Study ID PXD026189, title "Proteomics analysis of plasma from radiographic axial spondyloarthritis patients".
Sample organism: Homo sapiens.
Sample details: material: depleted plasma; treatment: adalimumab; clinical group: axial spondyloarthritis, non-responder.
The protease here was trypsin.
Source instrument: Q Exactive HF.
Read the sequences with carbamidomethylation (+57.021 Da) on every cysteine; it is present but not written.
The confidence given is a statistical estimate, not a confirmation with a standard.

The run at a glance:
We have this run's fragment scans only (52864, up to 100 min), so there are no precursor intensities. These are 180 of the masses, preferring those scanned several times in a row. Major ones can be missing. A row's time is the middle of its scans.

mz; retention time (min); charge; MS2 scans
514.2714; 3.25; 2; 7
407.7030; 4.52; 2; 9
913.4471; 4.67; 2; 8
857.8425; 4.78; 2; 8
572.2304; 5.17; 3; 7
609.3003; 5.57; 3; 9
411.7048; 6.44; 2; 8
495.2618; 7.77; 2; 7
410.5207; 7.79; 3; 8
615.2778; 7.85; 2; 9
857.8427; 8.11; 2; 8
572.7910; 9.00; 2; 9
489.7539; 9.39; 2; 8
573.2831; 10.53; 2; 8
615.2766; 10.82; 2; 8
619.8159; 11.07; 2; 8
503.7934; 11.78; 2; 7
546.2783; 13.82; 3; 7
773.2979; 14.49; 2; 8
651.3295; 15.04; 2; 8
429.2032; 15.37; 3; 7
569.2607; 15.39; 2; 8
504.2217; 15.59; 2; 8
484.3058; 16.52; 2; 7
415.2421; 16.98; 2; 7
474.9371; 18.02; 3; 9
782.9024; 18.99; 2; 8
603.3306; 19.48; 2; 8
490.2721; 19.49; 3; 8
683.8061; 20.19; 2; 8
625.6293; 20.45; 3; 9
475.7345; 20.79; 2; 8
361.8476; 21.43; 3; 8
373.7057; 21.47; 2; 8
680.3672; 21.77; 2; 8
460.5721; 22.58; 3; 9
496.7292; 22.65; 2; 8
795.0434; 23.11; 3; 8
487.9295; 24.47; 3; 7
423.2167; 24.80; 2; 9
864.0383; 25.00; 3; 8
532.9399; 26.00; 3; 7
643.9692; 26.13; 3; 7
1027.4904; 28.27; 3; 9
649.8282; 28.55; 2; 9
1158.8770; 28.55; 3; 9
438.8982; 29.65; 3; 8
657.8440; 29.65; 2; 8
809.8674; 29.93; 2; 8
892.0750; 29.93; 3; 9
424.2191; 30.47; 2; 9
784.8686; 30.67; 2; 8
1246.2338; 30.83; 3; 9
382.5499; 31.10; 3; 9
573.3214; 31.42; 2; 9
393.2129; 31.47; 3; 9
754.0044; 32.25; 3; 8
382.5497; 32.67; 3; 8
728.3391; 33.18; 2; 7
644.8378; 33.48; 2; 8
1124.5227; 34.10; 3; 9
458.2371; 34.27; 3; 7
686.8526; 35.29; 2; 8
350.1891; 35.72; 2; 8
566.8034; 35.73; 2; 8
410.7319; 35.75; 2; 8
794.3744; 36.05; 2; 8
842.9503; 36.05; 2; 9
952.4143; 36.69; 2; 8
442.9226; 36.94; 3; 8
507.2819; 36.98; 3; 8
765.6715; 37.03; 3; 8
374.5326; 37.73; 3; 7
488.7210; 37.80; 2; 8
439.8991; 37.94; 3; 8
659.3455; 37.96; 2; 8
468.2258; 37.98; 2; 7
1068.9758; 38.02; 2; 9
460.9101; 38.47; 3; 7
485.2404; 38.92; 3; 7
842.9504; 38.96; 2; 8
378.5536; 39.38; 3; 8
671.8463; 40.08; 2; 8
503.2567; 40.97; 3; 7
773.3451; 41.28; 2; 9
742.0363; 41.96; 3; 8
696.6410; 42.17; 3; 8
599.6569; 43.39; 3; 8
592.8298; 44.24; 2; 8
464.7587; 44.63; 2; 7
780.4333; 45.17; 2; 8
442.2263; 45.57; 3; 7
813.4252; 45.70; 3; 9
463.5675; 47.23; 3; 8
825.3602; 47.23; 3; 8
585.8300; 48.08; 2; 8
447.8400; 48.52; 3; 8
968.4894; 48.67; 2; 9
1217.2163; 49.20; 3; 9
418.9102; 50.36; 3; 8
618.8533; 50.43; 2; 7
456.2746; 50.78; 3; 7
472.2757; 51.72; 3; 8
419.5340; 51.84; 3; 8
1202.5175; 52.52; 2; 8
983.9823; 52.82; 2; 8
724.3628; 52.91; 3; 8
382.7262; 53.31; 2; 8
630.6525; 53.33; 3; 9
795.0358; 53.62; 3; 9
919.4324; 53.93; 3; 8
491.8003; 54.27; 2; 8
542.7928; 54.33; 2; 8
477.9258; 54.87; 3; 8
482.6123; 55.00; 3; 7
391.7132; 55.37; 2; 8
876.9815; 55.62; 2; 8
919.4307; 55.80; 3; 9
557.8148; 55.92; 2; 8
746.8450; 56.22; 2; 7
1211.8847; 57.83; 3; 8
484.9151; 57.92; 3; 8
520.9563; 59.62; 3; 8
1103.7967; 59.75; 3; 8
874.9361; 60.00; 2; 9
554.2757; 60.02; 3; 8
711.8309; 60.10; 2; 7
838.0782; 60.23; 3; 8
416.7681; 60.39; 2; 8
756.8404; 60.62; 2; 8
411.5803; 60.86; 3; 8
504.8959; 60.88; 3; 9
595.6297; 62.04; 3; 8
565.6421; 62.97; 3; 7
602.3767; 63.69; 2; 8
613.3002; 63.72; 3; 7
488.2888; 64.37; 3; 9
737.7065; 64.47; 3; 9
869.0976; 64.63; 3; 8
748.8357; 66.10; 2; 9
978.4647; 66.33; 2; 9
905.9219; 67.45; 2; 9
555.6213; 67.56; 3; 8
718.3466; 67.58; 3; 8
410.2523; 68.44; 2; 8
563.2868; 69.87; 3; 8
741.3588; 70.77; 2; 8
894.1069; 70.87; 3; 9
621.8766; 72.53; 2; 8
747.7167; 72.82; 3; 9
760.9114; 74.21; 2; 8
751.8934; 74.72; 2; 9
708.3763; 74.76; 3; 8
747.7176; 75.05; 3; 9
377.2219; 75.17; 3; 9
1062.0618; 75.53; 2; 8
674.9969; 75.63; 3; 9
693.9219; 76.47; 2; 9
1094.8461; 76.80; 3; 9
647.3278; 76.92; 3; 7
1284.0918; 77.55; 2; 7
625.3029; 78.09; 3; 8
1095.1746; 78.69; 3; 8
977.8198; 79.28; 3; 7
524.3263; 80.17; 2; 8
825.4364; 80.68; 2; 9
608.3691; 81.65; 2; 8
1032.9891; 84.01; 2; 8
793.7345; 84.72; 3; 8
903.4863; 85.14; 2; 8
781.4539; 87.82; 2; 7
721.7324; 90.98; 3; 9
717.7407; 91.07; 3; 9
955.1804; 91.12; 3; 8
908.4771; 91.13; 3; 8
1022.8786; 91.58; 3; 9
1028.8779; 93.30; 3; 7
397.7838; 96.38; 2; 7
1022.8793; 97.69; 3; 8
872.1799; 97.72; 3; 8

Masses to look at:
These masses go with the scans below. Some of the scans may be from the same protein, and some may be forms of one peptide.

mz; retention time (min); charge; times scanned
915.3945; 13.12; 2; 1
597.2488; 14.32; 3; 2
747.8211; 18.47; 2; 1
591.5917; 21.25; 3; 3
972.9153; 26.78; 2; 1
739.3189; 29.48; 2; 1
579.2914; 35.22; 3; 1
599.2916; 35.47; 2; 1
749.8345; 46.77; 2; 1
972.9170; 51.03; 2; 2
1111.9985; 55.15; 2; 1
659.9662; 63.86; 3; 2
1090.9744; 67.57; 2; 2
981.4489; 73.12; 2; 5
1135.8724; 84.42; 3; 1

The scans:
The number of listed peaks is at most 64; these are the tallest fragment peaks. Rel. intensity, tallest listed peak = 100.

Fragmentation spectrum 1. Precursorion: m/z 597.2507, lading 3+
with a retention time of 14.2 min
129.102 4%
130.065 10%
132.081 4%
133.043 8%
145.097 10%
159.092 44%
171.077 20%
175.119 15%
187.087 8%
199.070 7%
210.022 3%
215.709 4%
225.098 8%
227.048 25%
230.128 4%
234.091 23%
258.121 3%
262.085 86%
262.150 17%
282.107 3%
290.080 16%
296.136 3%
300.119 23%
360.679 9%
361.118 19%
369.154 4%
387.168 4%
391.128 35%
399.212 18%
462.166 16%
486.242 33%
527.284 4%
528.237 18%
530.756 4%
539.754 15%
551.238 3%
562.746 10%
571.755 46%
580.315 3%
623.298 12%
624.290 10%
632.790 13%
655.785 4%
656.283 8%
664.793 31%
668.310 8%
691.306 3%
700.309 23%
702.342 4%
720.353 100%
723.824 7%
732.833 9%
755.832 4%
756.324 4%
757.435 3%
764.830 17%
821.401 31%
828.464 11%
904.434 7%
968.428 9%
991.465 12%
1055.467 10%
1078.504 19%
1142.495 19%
Best candidate: TCQ[Deamidated]AWSSM[Oxidation]TPHSHSR
Conf.: 0.99
Protein: Apolipoprotein(a) (LPA, P08519)
Fragment ions: 133.04: immonium C(cam); 159.09: immonium W; 175.12: y1; 225.10: int. HS; 230.13: int. AW-CO; 234.09: a2; 258.12: int. AW; 262.09: b2; 262.15: y2; 290.08: int. CQ[Deamidated]; 360.68: y6^2+; 361.12: int. CQ[Deamidated]A; 387.17: int. Q[Deamidated]AW; 391.13: b3; 399.21: y3; 462.17: b4; 486.24: y4; 528.24: y9^2+; 539.75: y10-CH4SO^2+; 562.75: y10-H2O^2+; 571.76: y10^2+; 623.30: y5; 632.79: y11-CH4SO^2+; 655.79: y11-H2O^2+; 656.28: y11-NH3^2+; 664.79: y11^2+; 668.31: y12-CH4SO^2+; 691.31: y12-H2O^2+; 700.31: y12^2+; 702.34: y6-H2O; 720.35: y6; 732.83: y13-CH4SO^2+; 755.83: y13-H2O^2+; 756.32: y13-NH3^2+; 764.83: y13^2+; 821.40: y7; 904.43: y8-CH4SO; 968.43: y8; 991.47: y9-CH4SO; 1055.47: y9; 1078.50: y10-CH4SO; 1142.50: y10

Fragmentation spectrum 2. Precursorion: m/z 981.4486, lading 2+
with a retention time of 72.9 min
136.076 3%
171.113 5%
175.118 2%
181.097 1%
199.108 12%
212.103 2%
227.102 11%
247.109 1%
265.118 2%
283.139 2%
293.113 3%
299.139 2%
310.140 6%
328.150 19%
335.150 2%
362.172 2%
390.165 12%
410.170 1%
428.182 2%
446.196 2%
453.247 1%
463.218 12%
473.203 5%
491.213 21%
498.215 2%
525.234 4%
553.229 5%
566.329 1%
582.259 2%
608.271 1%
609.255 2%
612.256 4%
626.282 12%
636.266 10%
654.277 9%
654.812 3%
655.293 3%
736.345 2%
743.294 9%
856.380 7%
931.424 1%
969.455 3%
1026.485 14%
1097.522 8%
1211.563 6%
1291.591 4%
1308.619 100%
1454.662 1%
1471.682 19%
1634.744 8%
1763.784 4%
Best candidate: TPEYYPNAGLIMNYCR
Conf.: 0.99
Protein: Apolipoprotein(a) (LPA, P08519)
Fragment ions: 136.08: immonium Y; 171.11: a2; 175.12: y1; 181.10: b2-H2O; 199.11: b2; 212.10: int. PN; 227.10: int. PE; 265.12: int. EY-CO; 283.14: int. PNA; 293.11: int. EY; 310.14: b3-H2O; 328.15: b3; 335.15: y2; 390.17: int. PEY; 453.25: int. PNAGL; 463.22: a4; 473.20: b4-H2O; 491.21: b4; 498.22: y3; 553.23: int. PEYY; 566.33: int. PNAGLI; 612.26: y4; 626.28: a5; 636.27: b5-H2O; 654.28: b5; 654.81: y11^2+; 736.35: y12^2+; 743.29: y5; 856.38: y6; 969.46: y7; 1026.49: y8; 1097.52: y9; 1211.56: y10; 1291.59: y11-NH3; 1308.62: y11; 1454.66: y12-NH3; 1471.68: y12; 1634.74: y13; 1763.78: y14

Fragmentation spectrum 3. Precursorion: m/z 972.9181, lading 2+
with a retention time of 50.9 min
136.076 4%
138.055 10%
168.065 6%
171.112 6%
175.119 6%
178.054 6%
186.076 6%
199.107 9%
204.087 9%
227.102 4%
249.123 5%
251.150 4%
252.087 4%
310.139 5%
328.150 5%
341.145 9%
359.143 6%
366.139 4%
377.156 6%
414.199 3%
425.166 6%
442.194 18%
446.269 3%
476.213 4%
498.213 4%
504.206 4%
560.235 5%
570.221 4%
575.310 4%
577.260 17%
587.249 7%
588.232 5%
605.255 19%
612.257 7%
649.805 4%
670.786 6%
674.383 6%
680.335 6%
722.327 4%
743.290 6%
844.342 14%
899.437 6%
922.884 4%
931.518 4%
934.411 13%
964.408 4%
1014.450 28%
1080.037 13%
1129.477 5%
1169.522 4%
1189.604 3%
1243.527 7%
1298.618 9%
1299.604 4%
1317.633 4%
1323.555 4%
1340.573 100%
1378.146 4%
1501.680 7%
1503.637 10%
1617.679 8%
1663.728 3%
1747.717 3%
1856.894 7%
Best candidate: TPENYPNDGLTMNYCR
Conf.: 0.99
Protein: Apolipoprotein(a) (LPA, P08519)
Fragment ions: 136.08: immonium Y; 171.11: a2; 175.12: y1; 199.11: b2; 227.10: int. PE; 310.14: b3-H2O; 328.15: b3; 341.15: int. PEN; 414.20: a4; 425.17: b4-NH3; 442.19: b4; 498.21: y3; 504.21: int. PENY; 577.26: a5; 587.25: b5-H2O; 588.23: b5-NH3; 605.26: b5; 612.26: y4; 670.79: y11^2+; 743.29: y5; 844.34: y6; 964.41: precursor-NH3^2+; 1014.45: y8; 1129.48: y9; 1243.53: y10; 1323.56: y11-NH3; 1340.57: y11; 1503.64: y12; 1617.68: y13

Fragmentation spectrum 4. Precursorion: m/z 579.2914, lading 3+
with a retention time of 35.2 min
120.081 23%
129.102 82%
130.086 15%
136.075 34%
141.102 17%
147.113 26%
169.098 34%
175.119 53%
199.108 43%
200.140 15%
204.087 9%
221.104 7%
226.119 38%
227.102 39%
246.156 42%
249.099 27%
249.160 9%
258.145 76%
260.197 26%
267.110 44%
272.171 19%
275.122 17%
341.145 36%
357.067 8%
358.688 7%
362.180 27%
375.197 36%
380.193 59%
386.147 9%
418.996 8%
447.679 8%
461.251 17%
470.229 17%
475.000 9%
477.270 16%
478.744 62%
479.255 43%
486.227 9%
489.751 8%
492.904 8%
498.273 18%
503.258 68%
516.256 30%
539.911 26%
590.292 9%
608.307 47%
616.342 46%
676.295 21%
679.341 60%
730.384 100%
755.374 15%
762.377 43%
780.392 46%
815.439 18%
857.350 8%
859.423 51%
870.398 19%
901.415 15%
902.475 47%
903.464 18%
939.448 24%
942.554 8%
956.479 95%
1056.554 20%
Best candidate: EHLVQ[Deamidated]ATPENLQEAR
Conf.: 0.99
Protein: Inter-alpha-trypsin inhibitor heavy chain H3 (ITIH3, Q06033)
Fragment ions: 175.12: y1; 199.11: int. TP; 227.10: int. PE; 246.16: y2; 249.10: b2-H2O; 267.11: b2; 341.15: int. PEN; 362.18: b3-H2O; 375.20: y3; 380.19: b3; 461.25: b4-H2O; 470.23: y8-NH3^2+; 478.74: y8^2+; 486.23: y4-NH3; 503.26: y4; 590.29: b5-H2O; 608.31: b5; 616.34: y5; 679.34: b6; 730.38: y6; 762.38: b7-H2O; 780.39: b7; 859.42: y7; 939.45: y8-NH3; 956.48: y8

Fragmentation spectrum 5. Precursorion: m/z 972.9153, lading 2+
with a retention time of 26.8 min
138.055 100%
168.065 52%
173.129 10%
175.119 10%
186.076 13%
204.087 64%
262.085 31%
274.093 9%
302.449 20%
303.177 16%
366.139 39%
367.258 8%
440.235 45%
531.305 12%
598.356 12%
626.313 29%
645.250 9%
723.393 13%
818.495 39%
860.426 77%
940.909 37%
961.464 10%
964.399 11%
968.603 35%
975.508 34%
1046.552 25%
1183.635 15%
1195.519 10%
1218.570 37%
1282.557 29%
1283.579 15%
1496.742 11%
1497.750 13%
Best candidate: TCQSWSSM[Oxidation]TPHWHQR
Conf.: 0.99
Protein: Apolipoprotein(a) (LPA, P08519)
Fragment ions: 175.12: y1; 262.09: b2; 303.18: y2; 440.24: y3; 626.31: y4; 645.25: b5-H2O; 860.43: y6; 940.91: precursor-CH4SO^2+; 961.46: y7; 964.40: precursor-NH3^2+; 1218.57: y10-CH4SO; 1282.56: y10

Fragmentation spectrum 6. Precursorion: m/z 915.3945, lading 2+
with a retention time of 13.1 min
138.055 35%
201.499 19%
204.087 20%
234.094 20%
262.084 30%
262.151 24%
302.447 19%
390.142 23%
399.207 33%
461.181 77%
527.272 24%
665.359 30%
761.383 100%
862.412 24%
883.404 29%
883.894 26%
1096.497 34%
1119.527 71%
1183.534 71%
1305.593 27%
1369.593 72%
Best candidate: TCQAWSSM[Oxidation]TPHQHSR
Conf.: 0.99
Protein: Apolipoprotein(a) (LPA, P08519) (or a close relative)
Fragment ions: 234.09: a2; 262.08: b2; 262.15: y2; 390.14: b3; 399.21: y3; 461.18: b4; 527.27: y4; 761.38: y6; 862.41: y7; 1096.50: y9; 1119.53: y10-CH4SO; 1183.53: y10; 1369.59: y11

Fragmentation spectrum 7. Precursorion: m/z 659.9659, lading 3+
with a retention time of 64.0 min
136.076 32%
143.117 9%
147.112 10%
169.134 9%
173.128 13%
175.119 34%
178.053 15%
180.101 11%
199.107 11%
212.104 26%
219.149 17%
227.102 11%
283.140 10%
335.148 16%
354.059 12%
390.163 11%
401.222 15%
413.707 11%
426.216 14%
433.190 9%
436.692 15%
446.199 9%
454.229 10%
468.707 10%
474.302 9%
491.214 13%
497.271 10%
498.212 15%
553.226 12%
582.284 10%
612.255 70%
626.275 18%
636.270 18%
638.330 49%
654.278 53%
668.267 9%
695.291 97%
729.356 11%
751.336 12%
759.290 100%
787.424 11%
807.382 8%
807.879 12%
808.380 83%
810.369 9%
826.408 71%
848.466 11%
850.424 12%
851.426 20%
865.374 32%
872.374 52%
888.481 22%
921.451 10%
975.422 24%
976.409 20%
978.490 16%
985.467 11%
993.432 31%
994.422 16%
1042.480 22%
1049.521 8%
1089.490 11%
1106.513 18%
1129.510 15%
Compared with scan 2, the neutral mass is about 15.99 Da heavier. Recurring here: scan 2's b2, b4, b5, y1, y2, y3 and y4. Moved by the same mass: that scan's y5 to 759.29, y6 to 872.37, y7 to 985.47, y8 to 1042.48.
Best candidate: TPEYYPNAGLIM[Oxidation]NYCR
Conf.: 0.98
Protein: Apolipoprotein(a) (LPA, P08519)
Fragment ions: 136.08: immonium Y; 175.12: y1; 199.11: b2; 212.10: int. PN; 227.10: int. PE; 283.14: int. PNA; 335.15: y2; 390.16: int. PEY; 436.69: y6^2+; 491.21: b4; 498.21: y3; 553.23: int. PEYY; 612.26: y4; 636.27: b5-H2O; 654.28: b5; 695.29: y5-CH4SO; 751.34: b6; 759.29: y5; 808.38: y6-CH4SO; 865.37: b7; 872.37: y6; 975.42: b9-H2O; 976.41: b9-NH3; 985.47: y7; 993.43: b9; 1042.48: y8; 1049.52: y9-CH4SO; 1089.49: b10-NH3; 1106.51: b10

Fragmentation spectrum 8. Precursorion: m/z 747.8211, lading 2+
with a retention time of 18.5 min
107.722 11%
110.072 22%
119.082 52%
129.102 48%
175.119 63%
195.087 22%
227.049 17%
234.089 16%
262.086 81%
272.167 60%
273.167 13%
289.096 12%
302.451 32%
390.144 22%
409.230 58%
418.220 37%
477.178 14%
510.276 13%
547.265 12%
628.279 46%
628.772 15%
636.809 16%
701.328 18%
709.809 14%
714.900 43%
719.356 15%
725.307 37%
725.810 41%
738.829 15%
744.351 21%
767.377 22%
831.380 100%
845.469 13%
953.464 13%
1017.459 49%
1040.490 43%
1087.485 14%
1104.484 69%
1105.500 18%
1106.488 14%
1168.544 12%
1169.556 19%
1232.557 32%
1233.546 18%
Best candidate: TCQSWSSM[Oxidation]TPHR at M+1
Conf.: 0.99
Protein: Apolipoprotein(a) (LPA, P08519)
Fragment ions: 110.07: immonium H; 175.12: y1; 234.09: a2; 262.09: b2; 289.10: int. CQ; 390.14: b3; 409.23: y3; 477.18: b4; 510.28: y4; 744.35: y6; 767.38: y7-CH4SO; 831.38: y7; 953.46: y8-CH4SO; 1017.46: y8; 1040.49: y9-CH4SO; 1104.48: y9; 1168.54: y10-CH4SO; 1169.56: y10-CH4SO iso1; 1232.56: y10

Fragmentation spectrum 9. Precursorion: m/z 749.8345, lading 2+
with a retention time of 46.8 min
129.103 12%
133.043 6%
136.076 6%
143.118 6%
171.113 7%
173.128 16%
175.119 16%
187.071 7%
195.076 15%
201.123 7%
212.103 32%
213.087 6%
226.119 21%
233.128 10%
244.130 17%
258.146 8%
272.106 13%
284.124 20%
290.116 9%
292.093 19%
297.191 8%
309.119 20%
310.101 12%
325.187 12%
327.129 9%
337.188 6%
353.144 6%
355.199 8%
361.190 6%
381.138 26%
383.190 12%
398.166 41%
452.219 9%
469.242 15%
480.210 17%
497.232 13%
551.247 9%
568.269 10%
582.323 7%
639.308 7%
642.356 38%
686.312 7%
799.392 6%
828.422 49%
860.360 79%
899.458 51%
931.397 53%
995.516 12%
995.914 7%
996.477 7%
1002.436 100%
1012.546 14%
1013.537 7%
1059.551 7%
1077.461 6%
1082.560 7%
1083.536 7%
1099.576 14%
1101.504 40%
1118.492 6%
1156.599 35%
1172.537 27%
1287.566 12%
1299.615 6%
Best candidate: unknown

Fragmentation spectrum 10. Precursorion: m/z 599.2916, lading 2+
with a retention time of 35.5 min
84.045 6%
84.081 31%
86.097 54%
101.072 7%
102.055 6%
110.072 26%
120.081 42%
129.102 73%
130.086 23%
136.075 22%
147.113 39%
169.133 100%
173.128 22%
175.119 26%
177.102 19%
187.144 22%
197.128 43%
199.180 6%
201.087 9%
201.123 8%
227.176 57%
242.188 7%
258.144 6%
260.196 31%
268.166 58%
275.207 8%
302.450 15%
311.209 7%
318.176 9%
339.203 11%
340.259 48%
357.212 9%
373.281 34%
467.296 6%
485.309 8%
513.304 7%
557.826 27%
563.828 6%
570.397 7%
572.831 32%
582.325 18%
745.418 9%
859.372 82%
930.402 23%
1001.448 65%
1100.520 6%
Best candidate: PVAAPYCYTR
Conf.: 0.99
Protein: Apolipoprotein(a) (LPA, P08519)
Fragment ions: 136.08: immonium Y; 169.13: a2; 175.12: y1; 197.13: b2; 268.17: b3; 311.21: a4; 339.20: b4; 859.37: y6; 930.40: y7; 1001.45: y8; 1100.52: y9

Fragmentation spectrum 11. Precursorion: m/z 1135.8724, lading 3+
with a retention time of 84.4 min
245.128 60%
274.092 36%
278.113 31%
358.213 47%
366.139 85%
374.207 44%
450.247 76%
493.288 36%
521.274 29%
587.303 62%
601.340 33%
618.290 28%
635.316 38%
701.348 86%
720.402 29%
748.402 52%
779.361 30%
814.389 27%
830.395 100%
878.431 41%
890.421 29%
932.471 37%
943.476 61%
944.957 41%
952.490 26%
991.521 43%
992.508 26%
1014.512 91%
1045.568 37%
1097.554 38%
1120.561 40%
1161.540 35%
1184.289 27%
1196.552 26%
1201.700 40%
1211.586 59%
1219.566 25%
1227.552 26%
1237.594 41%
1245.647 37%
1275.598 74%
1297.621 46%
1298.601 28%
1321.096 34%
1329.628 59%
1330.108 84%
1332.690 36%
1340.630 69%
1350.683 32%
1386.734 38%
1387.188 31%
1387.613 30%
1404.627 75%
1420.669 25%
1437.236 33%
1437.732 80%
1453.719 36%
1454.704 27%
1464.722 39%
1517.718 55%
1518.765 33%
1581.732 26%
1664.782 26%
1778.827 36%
Best candidate: FPLYNLGFGNNLNYNFLENM[Oxidation]ALENHGFAR
Conf.: 0.85
Could also be: PFLYNLGFGNNLNYNFLENM[Oxidation]ALENHGFAR [0.10]
Protein: Inter-alpha-trypsin inhibitor heavy chain H3 (ITIH3, Q06033)
Fragment ions (top candidate): 245.13: b2; 278.11: int. YN; 358.21: b3; 374.21: int. PLY; 450.25: y4; 521.27: b4; 587.30: y5; 618.29: b5-NH3; 635.32: b5; 701.35: y6; 720.40: a6; 748.40: b6; 830.40: y7; 943.48: y8; 952.49: b8; 1014.51: y9; 1097.55: y10-CH4SO; 1161.54: y10; 1211.59: y11-CH4SO; 1227.55: y21^2+; 1237.59: b11; 1275.60: y11; 1321.10: y23-NH3^2+; 1332.69: b12-H2O; 1340.63: y12-CH4SO; 1350.68: b12; 1387.61: y12-NH3; 1404.63: y12; 1453.72: y13-CH4SO; 1464.72: b13; 1517.72: y13; 1664.78: y14; 1778.83: y15

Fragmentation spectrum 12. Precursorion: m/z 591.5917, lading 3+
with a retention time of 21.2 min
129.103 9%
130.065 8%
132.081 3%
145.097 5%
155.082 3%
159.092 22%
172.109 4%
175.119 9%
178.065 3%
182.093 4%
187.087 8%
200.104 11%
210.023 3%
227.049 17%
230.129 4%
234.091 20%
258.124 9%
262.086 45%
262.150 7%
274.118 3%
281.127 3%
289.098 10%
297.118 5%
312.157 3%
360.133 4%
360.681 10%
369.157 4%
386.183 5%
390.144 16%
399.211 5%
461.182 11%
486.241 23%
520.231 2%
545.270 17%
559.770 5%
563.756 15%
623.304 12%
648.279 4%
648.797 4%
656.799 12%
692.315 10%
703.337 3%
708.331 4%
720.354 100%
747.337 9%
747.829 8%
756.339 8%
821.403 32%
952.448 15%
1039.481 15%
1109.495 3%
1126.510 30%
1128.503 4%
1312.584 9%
Relative to scan 1, this peptide measures about 16.98 Da lighter. Recurring here: scan 1's y1, y2, y3, y4, y5, y6, y6^2+ and y7. Shifted by that mass, divided by the ion's charge: that scan's y13^2+ to 756.34.
Best candidate: TCQAWSSMTPHSHSR
Conf.: 0.99
Protein: Apolipoprotein(a) (LPA, P08519)
Fragment ions: 159.09: immonium W; 172.11: int. QA-CO; 175.12: y1; 200.10: int. QA; 230.13: int. AW-CO; 234.09: a2; 258.12: int. AW; 262.09: b2; 262.15: y2; 274.12: int. WS; 289.10: int. CQ; 312.16: y5^2+; 360.13: int. CQA; 360.68: y6^2+; 386.18: int. QAW; 390.14: b3; 399.21: y3; 461.18: b4; 486.24: y4; 563.76: y10^2+; 623.30: y5; 648.28: y11-NH3^2+; 656.80: y11^2+; 692.32: y12^2+; 703.34: y6-NH3; 720.35: y6; 747.34: y13-H2O^2+; 747.83: y13-NH3^2+; 756.34: y13^2+; 821.40: y7; 952.45: y8; 1039.48: y9; 1109.50: y10-NH3; 1126.51: y10; 1312.58: y11

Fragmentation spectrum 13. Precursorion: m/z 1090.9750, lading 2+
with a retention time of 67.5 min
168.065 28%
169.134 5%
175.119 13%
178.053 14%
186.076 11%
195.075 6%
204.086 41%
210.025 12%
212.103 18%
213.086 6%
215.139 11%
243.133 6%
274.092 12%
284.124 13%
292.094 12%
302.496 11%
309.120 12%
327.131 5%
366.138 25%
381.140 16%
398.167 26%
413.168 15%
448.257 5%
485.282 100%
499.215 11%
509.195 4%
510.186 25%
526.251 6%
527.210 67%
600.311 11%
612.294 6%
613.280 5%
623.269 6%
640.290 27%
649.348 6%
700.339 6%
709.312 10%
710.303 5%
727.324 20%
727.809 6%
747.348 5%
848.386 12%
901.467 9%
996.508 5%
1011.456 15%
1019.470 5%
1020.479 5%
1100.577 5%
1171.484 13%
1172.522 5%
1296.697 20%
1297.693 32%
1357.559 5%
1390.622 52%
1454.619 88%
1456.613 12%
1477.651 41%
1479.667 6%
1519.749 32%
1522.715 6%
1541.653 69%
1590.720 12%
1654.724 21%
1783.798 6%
Best candidate: NPDAEISPWCYTM[Oxidation]DPNVR
Conf.: 0.99
Protein: Apolipoprotein(a) (LPA, P08519)
Fragment ions: 175.12: y1; 195.08: b2-NH3; 212.10: b2; 213.09: int. PD; 215.14: int. EI-CO; 243.13: int. EI; 284.12: int. PDA; 309.12: b3-H2O; 327.13: b3; 381.14: b4-NH3; 398.17: b4; 413.17: int. PDAE; 485.28: y4; 499.22: a5; 509.20: b5-H2O; 510.19: b5-NH3; 526.25: int. PDAEI; 527.21: b5; 600.31: y5; 612.29: a6; 613.28: int. PDAEIS; 623.27: b6-NH3; 640.29: b6; 709.31: b7-H2O; 710.30: b7-NH3; 727.32: b7; 727.81: y11^2+; 747.35: y6; 848.39: y7; 1011.46: y8; 1171.48: y9; 1357.56: y10; 1390.62: y11-CH4SO; 1454.62: y11; 1477.65: y12-CH4SO; 1541.65: y12; 1654.72: y13; 1783.80: y14

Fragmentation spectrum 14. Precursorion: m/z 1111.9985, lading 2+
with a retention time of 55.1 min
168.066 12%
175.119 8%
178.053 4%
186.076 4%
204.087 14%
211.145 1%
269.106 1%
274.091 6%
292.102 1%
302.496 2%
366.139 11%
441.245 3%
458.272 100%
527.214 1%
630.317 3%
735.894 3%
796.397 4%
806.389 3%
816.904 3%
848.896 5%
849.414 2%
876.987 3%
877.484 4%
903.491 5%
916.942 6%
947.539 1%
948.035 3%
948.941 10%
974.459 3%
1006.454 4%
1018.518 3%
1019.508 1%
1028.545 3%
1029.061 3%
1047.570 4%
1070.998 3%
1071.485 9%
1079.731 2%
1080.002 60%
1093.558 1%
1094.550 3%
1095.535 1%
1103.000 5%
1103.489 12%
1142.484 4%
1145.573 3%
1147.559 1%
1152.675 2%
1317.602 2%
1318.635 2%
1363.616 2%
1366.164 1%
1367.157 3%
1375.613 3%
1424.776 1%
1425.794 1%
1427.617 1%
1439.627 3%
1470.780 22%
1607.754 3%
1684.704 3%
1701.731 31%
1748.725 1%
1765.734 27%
Best candidate: NPDAEIRPWCYTM[Oxidation]DPSVR
Conf.: 0.90
Protein: Apolipoprotein(a) (LPA, P08519)
Fragment ions: 175.12: y1; 441.25: y4-NH3; 458.27: y4; 527.21: b5; 796.40: b7; 816.90: y13-CH4SO^2+; 848.90: y13^2+; 916.94: y15-CH4SO^2+; 948.94: y15^2+; 974.46: y16-CH4SO^2+; 1006.45: y16^2+; 1080.00: precursor-CH4SO^2+; 1103.00: precursor-H2O^2+; 1103.49: precursor-NH3^2+; 1363.62: y11-CH4SO; 1427.62: y11; 1701.73: b14-CH4SO; 1748.73: b14-NH3; 1765.73: b14

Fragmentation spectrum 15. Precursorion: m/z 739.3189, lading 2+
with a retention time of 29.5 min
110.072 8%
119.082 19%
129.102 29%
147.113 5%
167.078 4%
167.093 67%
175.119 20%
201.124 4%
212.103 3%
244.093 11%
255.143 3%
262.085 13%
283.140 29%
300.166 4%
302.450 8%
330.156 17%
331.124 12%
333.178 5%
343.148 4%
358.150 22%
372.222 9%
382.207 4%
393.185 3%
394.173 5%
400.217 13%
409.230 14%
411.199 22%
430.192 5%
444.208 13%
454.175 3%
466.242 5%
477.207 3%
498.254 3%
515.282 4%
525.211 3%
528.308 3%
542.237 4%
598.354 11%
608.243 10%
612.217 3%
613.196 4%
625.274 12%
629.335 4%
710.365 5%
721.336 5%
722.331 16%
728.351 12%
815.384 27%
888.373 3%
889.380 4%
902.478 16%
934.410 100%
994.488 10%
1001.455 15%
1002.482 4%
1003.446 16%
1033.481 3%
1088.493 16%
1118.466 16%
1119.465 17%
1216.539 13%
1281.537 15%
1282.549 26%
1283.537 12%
Best candidate: TCQSWSSMTPHR
Conf.: 0.99
Protein: Apolipoprotein(a) (LPA, P08519)
Fragment ions: 110.07: immonium H; 175.12: y1; 262.09: b2; 409.23: y3; 728.35: y6; 815.38: y7; 1001.46: y8; 1088.49: y9; 1216.54: y10

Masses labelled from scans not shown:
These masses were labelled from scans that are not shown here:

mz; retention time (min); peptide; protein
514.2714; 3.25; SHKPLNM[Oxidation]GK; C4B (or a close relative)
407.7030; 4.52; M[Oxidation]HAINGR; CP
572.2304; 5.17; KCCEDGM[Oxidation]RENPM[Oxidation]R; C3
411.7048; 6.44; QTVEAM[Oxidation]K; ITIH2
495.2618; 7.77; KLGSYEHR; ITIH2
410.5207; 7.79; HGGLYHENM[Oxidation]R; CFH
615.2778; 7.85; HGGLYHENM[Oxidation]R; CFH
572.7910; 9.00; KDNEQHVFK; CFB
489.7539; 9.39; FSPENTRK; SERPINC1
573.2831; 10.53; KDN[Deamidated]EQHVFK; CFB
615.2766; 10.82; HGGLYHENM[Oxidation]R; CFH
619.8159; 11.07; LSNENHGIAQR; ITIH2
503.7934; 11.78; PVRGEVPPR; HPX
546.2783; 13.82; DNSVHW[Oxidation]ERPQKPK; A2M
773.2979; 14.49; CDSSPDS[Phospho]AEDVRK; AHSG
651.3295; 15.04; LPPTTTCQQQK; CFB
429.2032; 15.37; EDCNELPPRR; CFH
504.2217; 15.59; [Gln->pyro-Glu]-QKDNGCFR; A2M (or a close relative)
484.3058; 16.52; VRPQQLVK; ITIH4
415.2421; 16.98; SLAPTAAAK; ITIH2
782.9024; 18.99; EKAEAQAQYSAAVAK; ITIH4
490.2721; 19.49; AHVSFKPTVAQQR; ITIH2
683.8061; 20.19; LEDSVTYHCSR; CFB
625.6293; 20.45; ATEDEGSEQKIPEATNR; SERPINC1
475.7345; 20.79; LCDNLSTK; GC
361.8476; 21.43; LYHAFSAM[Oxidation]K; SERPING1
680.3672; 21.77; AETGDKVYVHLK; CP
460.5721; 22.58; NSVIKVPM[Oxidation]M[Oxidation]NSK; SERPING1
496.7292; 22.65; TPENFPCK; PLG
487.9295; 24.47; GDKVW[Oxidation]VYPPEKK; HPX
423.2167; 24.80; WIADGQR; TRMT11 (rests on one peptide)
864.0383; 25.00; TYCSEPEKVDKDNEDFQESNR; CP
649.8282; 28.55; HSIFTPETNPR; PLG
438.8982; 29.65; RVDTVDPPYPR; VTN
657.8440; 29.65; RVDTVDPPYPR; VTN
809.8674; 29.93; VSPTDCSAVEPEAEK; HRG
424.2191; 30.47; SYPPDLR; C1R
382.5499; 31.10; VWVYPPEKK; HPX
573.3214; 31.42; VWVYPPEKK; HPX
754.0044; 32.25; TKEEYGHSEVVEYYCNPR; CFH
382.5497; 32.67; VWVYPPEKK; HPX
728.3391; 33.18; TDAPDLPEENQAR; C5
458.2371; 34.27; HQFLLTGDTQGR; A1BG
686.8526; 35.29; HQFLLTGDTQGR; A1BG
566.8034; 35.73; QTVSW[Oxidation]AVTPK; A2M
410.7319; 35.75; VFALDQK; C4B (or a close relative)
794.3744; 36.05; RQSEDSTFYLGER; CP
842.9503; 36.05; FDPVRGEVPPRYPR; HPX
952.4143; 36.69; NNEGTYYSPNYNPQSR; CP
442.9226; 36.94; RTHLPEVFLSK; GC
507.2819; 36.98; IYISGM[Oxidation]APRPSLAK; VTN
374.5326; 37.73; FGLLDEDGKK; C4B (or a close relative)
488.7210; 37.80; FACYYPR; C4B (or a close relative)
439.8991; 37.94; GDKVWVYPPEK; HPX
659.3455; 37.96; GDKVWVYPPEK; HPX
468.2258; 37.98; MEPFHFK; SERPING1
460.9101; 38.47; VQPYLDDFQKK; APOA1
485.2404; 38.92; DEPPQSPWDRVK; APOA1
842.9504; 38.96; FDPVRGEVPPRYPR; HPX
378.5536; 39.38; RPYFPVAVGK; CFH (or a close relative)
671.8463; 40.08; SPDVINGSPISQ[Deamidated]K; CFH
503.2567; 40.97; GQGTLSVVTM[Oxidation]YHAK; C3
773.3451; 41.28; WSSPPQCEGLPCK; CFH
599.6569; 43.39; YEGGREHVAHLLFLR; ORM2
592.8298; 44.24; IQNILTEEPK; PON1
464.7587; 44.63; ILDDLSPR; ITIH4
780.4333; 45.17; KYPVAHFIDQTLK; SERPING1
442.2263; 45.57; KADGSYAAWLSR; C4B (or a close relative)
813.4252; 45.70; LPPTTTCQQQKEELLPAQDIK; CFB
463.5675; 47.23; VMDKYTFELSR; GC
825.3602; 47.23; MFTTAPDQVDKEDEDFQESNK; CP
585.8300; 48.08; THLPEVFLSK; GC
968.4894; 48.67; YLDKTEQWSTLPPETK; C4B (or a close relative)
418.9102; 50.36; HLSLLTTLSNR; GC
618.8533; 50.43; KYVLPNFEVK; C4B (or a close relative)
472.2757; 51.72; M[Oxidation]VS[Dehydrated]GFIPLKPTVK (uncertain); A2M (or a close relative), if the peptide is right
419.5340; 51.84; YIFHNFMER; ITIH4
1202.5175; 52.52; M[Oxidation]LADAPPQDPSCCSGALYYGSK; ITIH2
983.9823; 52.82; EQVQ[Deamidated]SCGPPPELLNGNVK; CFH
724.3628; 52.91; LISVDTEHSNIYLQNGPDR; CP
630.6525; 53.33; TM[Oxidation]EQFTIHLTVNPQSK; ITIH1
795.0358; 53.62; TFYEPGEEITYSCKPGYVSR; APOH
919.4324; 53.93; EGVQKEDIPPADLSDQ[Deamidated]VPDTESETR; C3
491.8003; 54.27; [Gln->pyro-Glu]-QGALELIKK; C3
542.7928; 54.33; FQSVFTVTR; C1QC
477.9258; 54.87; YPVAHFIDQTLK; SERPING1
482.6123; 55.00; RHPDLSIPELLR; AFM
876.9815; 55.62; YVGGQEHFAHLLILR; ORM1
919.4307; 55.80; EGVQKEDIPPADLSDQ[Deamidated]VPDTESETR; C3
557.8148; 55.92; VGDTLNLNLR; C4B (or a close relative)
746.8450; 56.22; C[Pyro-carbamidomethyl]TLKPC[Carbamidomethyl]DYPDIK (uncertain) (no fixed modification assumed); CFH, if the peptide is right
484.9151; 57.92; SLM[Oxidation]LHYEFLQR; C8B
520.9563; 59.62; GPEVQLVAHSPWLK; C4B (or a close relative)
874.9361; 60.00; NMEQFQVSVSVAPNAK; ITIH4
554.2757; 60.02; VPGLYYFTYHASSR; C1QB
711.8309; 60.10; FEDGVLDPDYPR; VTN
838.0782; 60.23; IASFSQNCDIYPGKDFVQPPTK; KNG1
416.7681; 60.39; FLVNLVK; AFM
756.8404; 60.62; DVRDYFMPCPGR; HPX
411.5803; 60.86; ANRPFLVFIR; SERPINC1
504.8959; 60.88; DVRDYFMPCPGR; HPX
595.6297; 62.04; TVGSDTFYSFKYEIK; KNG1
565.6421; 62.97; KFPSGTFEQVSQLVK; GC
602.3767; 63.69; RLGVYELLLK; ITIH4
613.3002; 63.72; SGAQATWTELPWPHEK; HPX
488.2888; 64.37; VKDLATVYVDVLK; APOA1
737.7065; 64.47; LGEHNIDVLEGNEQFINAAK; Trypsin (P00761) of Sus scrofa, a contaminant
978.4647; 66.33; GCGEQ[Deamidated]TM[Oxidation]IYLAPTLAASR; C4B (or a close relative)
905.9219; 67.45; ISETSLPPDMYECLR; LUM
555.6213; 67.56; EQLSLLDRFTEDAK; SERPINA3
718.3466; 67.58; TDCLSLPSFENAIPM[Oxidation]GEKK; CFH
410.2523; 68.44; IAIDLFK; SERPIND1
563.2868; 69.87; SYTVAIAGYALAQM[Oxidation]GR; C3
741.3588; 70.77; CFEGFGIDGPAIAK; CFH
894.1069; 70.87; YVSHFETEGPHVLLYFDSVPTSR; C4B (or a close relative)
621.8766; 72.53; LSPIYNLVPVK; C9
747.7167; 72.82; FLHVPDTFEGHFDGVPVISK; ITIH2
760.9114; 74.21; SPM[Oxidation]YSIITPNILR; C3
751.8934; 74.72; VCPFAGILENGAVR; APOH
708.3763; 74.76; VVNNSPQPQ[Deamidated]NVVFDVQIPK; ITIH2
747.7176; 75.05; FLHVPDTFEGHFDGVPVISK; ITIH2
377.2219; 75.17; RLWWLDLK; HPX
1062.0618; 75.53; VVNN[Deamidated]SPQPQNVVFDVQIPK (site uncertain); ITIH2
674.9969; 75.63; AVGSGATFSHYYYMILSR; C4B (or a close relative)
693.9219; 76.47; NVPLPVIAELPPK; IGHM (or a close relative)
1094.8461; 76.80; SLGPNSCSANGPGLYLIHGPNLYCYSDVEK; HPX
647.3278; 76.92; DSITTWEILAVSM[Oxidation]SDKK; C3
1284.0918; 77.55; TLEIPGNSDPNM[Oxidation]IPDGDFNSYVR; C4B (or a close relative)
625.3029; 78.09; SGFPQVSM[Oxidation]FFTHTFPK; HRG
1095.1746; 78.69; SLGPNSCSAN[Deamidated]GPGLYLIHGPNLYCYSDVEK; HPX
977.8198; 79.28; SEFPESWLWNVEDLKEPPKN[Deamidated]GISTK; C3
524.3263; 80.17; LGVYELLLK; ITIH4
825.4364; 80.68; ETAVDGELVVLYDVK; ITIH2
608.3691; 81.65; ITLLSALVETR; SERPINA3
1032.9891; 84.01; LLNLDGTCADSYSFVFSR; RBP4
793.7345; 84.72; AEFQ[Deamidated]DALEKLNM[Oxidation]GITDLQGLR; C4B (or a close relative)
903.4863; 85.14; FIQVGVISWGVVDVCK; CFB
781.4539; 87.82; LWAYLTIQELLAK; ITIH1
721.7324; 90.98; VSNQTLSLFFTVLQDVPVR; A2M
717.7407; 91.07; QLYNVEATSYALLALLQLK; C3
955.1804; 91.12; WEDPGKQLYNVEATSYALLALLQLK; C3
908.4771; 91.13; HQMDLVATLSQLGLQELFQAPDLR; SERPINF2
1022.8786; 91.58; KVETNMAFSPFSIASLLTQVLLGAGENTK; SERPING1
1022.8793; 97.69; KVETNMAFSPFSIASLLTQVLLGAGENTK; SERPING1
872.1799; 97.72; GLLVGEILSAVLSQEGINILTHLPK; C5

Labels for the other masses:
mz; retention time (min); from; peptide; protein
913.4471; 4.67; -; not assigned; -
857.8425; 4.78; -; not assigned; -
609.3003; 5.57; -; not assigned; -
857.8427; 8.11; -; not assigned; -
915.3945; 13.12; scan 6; TCQAWSSM[Oxidation]TPHQHSR; LPA (or a close relative)
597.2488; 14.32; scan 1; TCQ[Deamidated]AWSSM[Oxidation]TPHSHSR; LPA
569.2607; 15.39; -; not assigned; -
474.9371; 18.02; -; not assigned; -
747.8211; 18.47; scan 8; TCQSWSSM[Oxidation]TPHR at M+1; LPA
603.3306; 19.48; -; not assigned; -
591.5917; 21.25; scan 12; TCQAWSSMTPHSHSR; LPA
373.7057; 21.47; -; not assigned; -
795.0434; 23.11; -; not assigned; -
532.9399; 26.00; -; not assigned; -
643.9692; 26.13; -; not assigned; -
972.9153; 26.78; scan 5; TCQSWSSM[Oxidation]TPHWHQR; LPA
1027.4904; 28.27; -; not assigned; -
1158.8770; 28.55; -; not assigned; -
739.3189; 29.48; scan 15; TCQSWSSMTPHR; LPA
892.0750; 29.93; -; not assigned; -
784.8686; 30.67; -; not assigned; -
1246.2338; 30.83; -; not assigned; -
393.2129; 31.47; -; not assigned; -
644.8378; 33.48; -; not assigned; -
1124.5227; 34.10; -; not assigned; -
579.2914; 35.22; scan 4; EHLVQ[Deamidated]ATPENLQEAR; ITIH3
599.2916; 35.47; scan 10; PVAAPYCYTR; LPA
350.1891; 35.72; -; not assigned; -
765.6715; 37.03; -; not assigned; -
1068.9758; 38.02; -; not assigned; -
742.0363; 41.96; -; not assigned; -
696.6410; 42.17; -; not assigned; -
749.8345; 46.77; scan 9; not assigned; -
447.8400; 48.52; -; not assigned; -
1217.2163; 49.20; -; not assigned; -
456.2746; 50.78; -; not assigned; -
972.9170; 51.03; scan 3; TPENYPNDGLTMNYCR; LPA
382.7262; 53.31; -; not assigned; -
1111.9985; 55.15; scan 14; NPDAEIRPWCYTM[Oxidation]DPSVR; LPA
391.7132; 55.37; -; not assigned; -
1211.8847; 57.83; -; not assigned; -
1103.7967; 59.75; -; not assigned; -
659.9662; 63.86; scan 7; TPEYYPNAGLIM[Oxidation]NYCR; LPA
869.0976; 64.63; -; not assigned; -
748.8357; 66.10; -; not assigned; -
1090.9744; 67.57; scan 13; NPDAEISPWCYTM[Oxidation]DPNVR; LPA
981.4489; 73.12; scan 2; TPEYYPNAGLIMNYCR; LPA
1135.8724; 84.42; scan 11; FPLYNLGFGNNLNYNFLENM[Oxidation]ALENHGFAR; ITIH3
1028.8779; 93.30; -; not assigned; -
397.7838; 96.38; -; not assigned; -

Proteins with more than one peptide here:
- Scans 1, 2, 3, 5, 6, 7, 8, 10, 12, 13, 14 and 15: 9 peptides of Apolipoprotein(a) (LPA, P08519). These scans cover residues 162-192, 880-889, 1074-1088, 1105-1122, 1188-1202, 1219-1236, 1636-1647 and 1651-1666 of its 2040 residues. 1 of the peptides could also come from a close relative.
- Scans 4 and 11: 2 peptides of Inter-alpha-trypsin inhibitor heavy chain H3 (ITIH3, Q06033). These scans cover residues 334-348 and 420-448 of its 890 residues.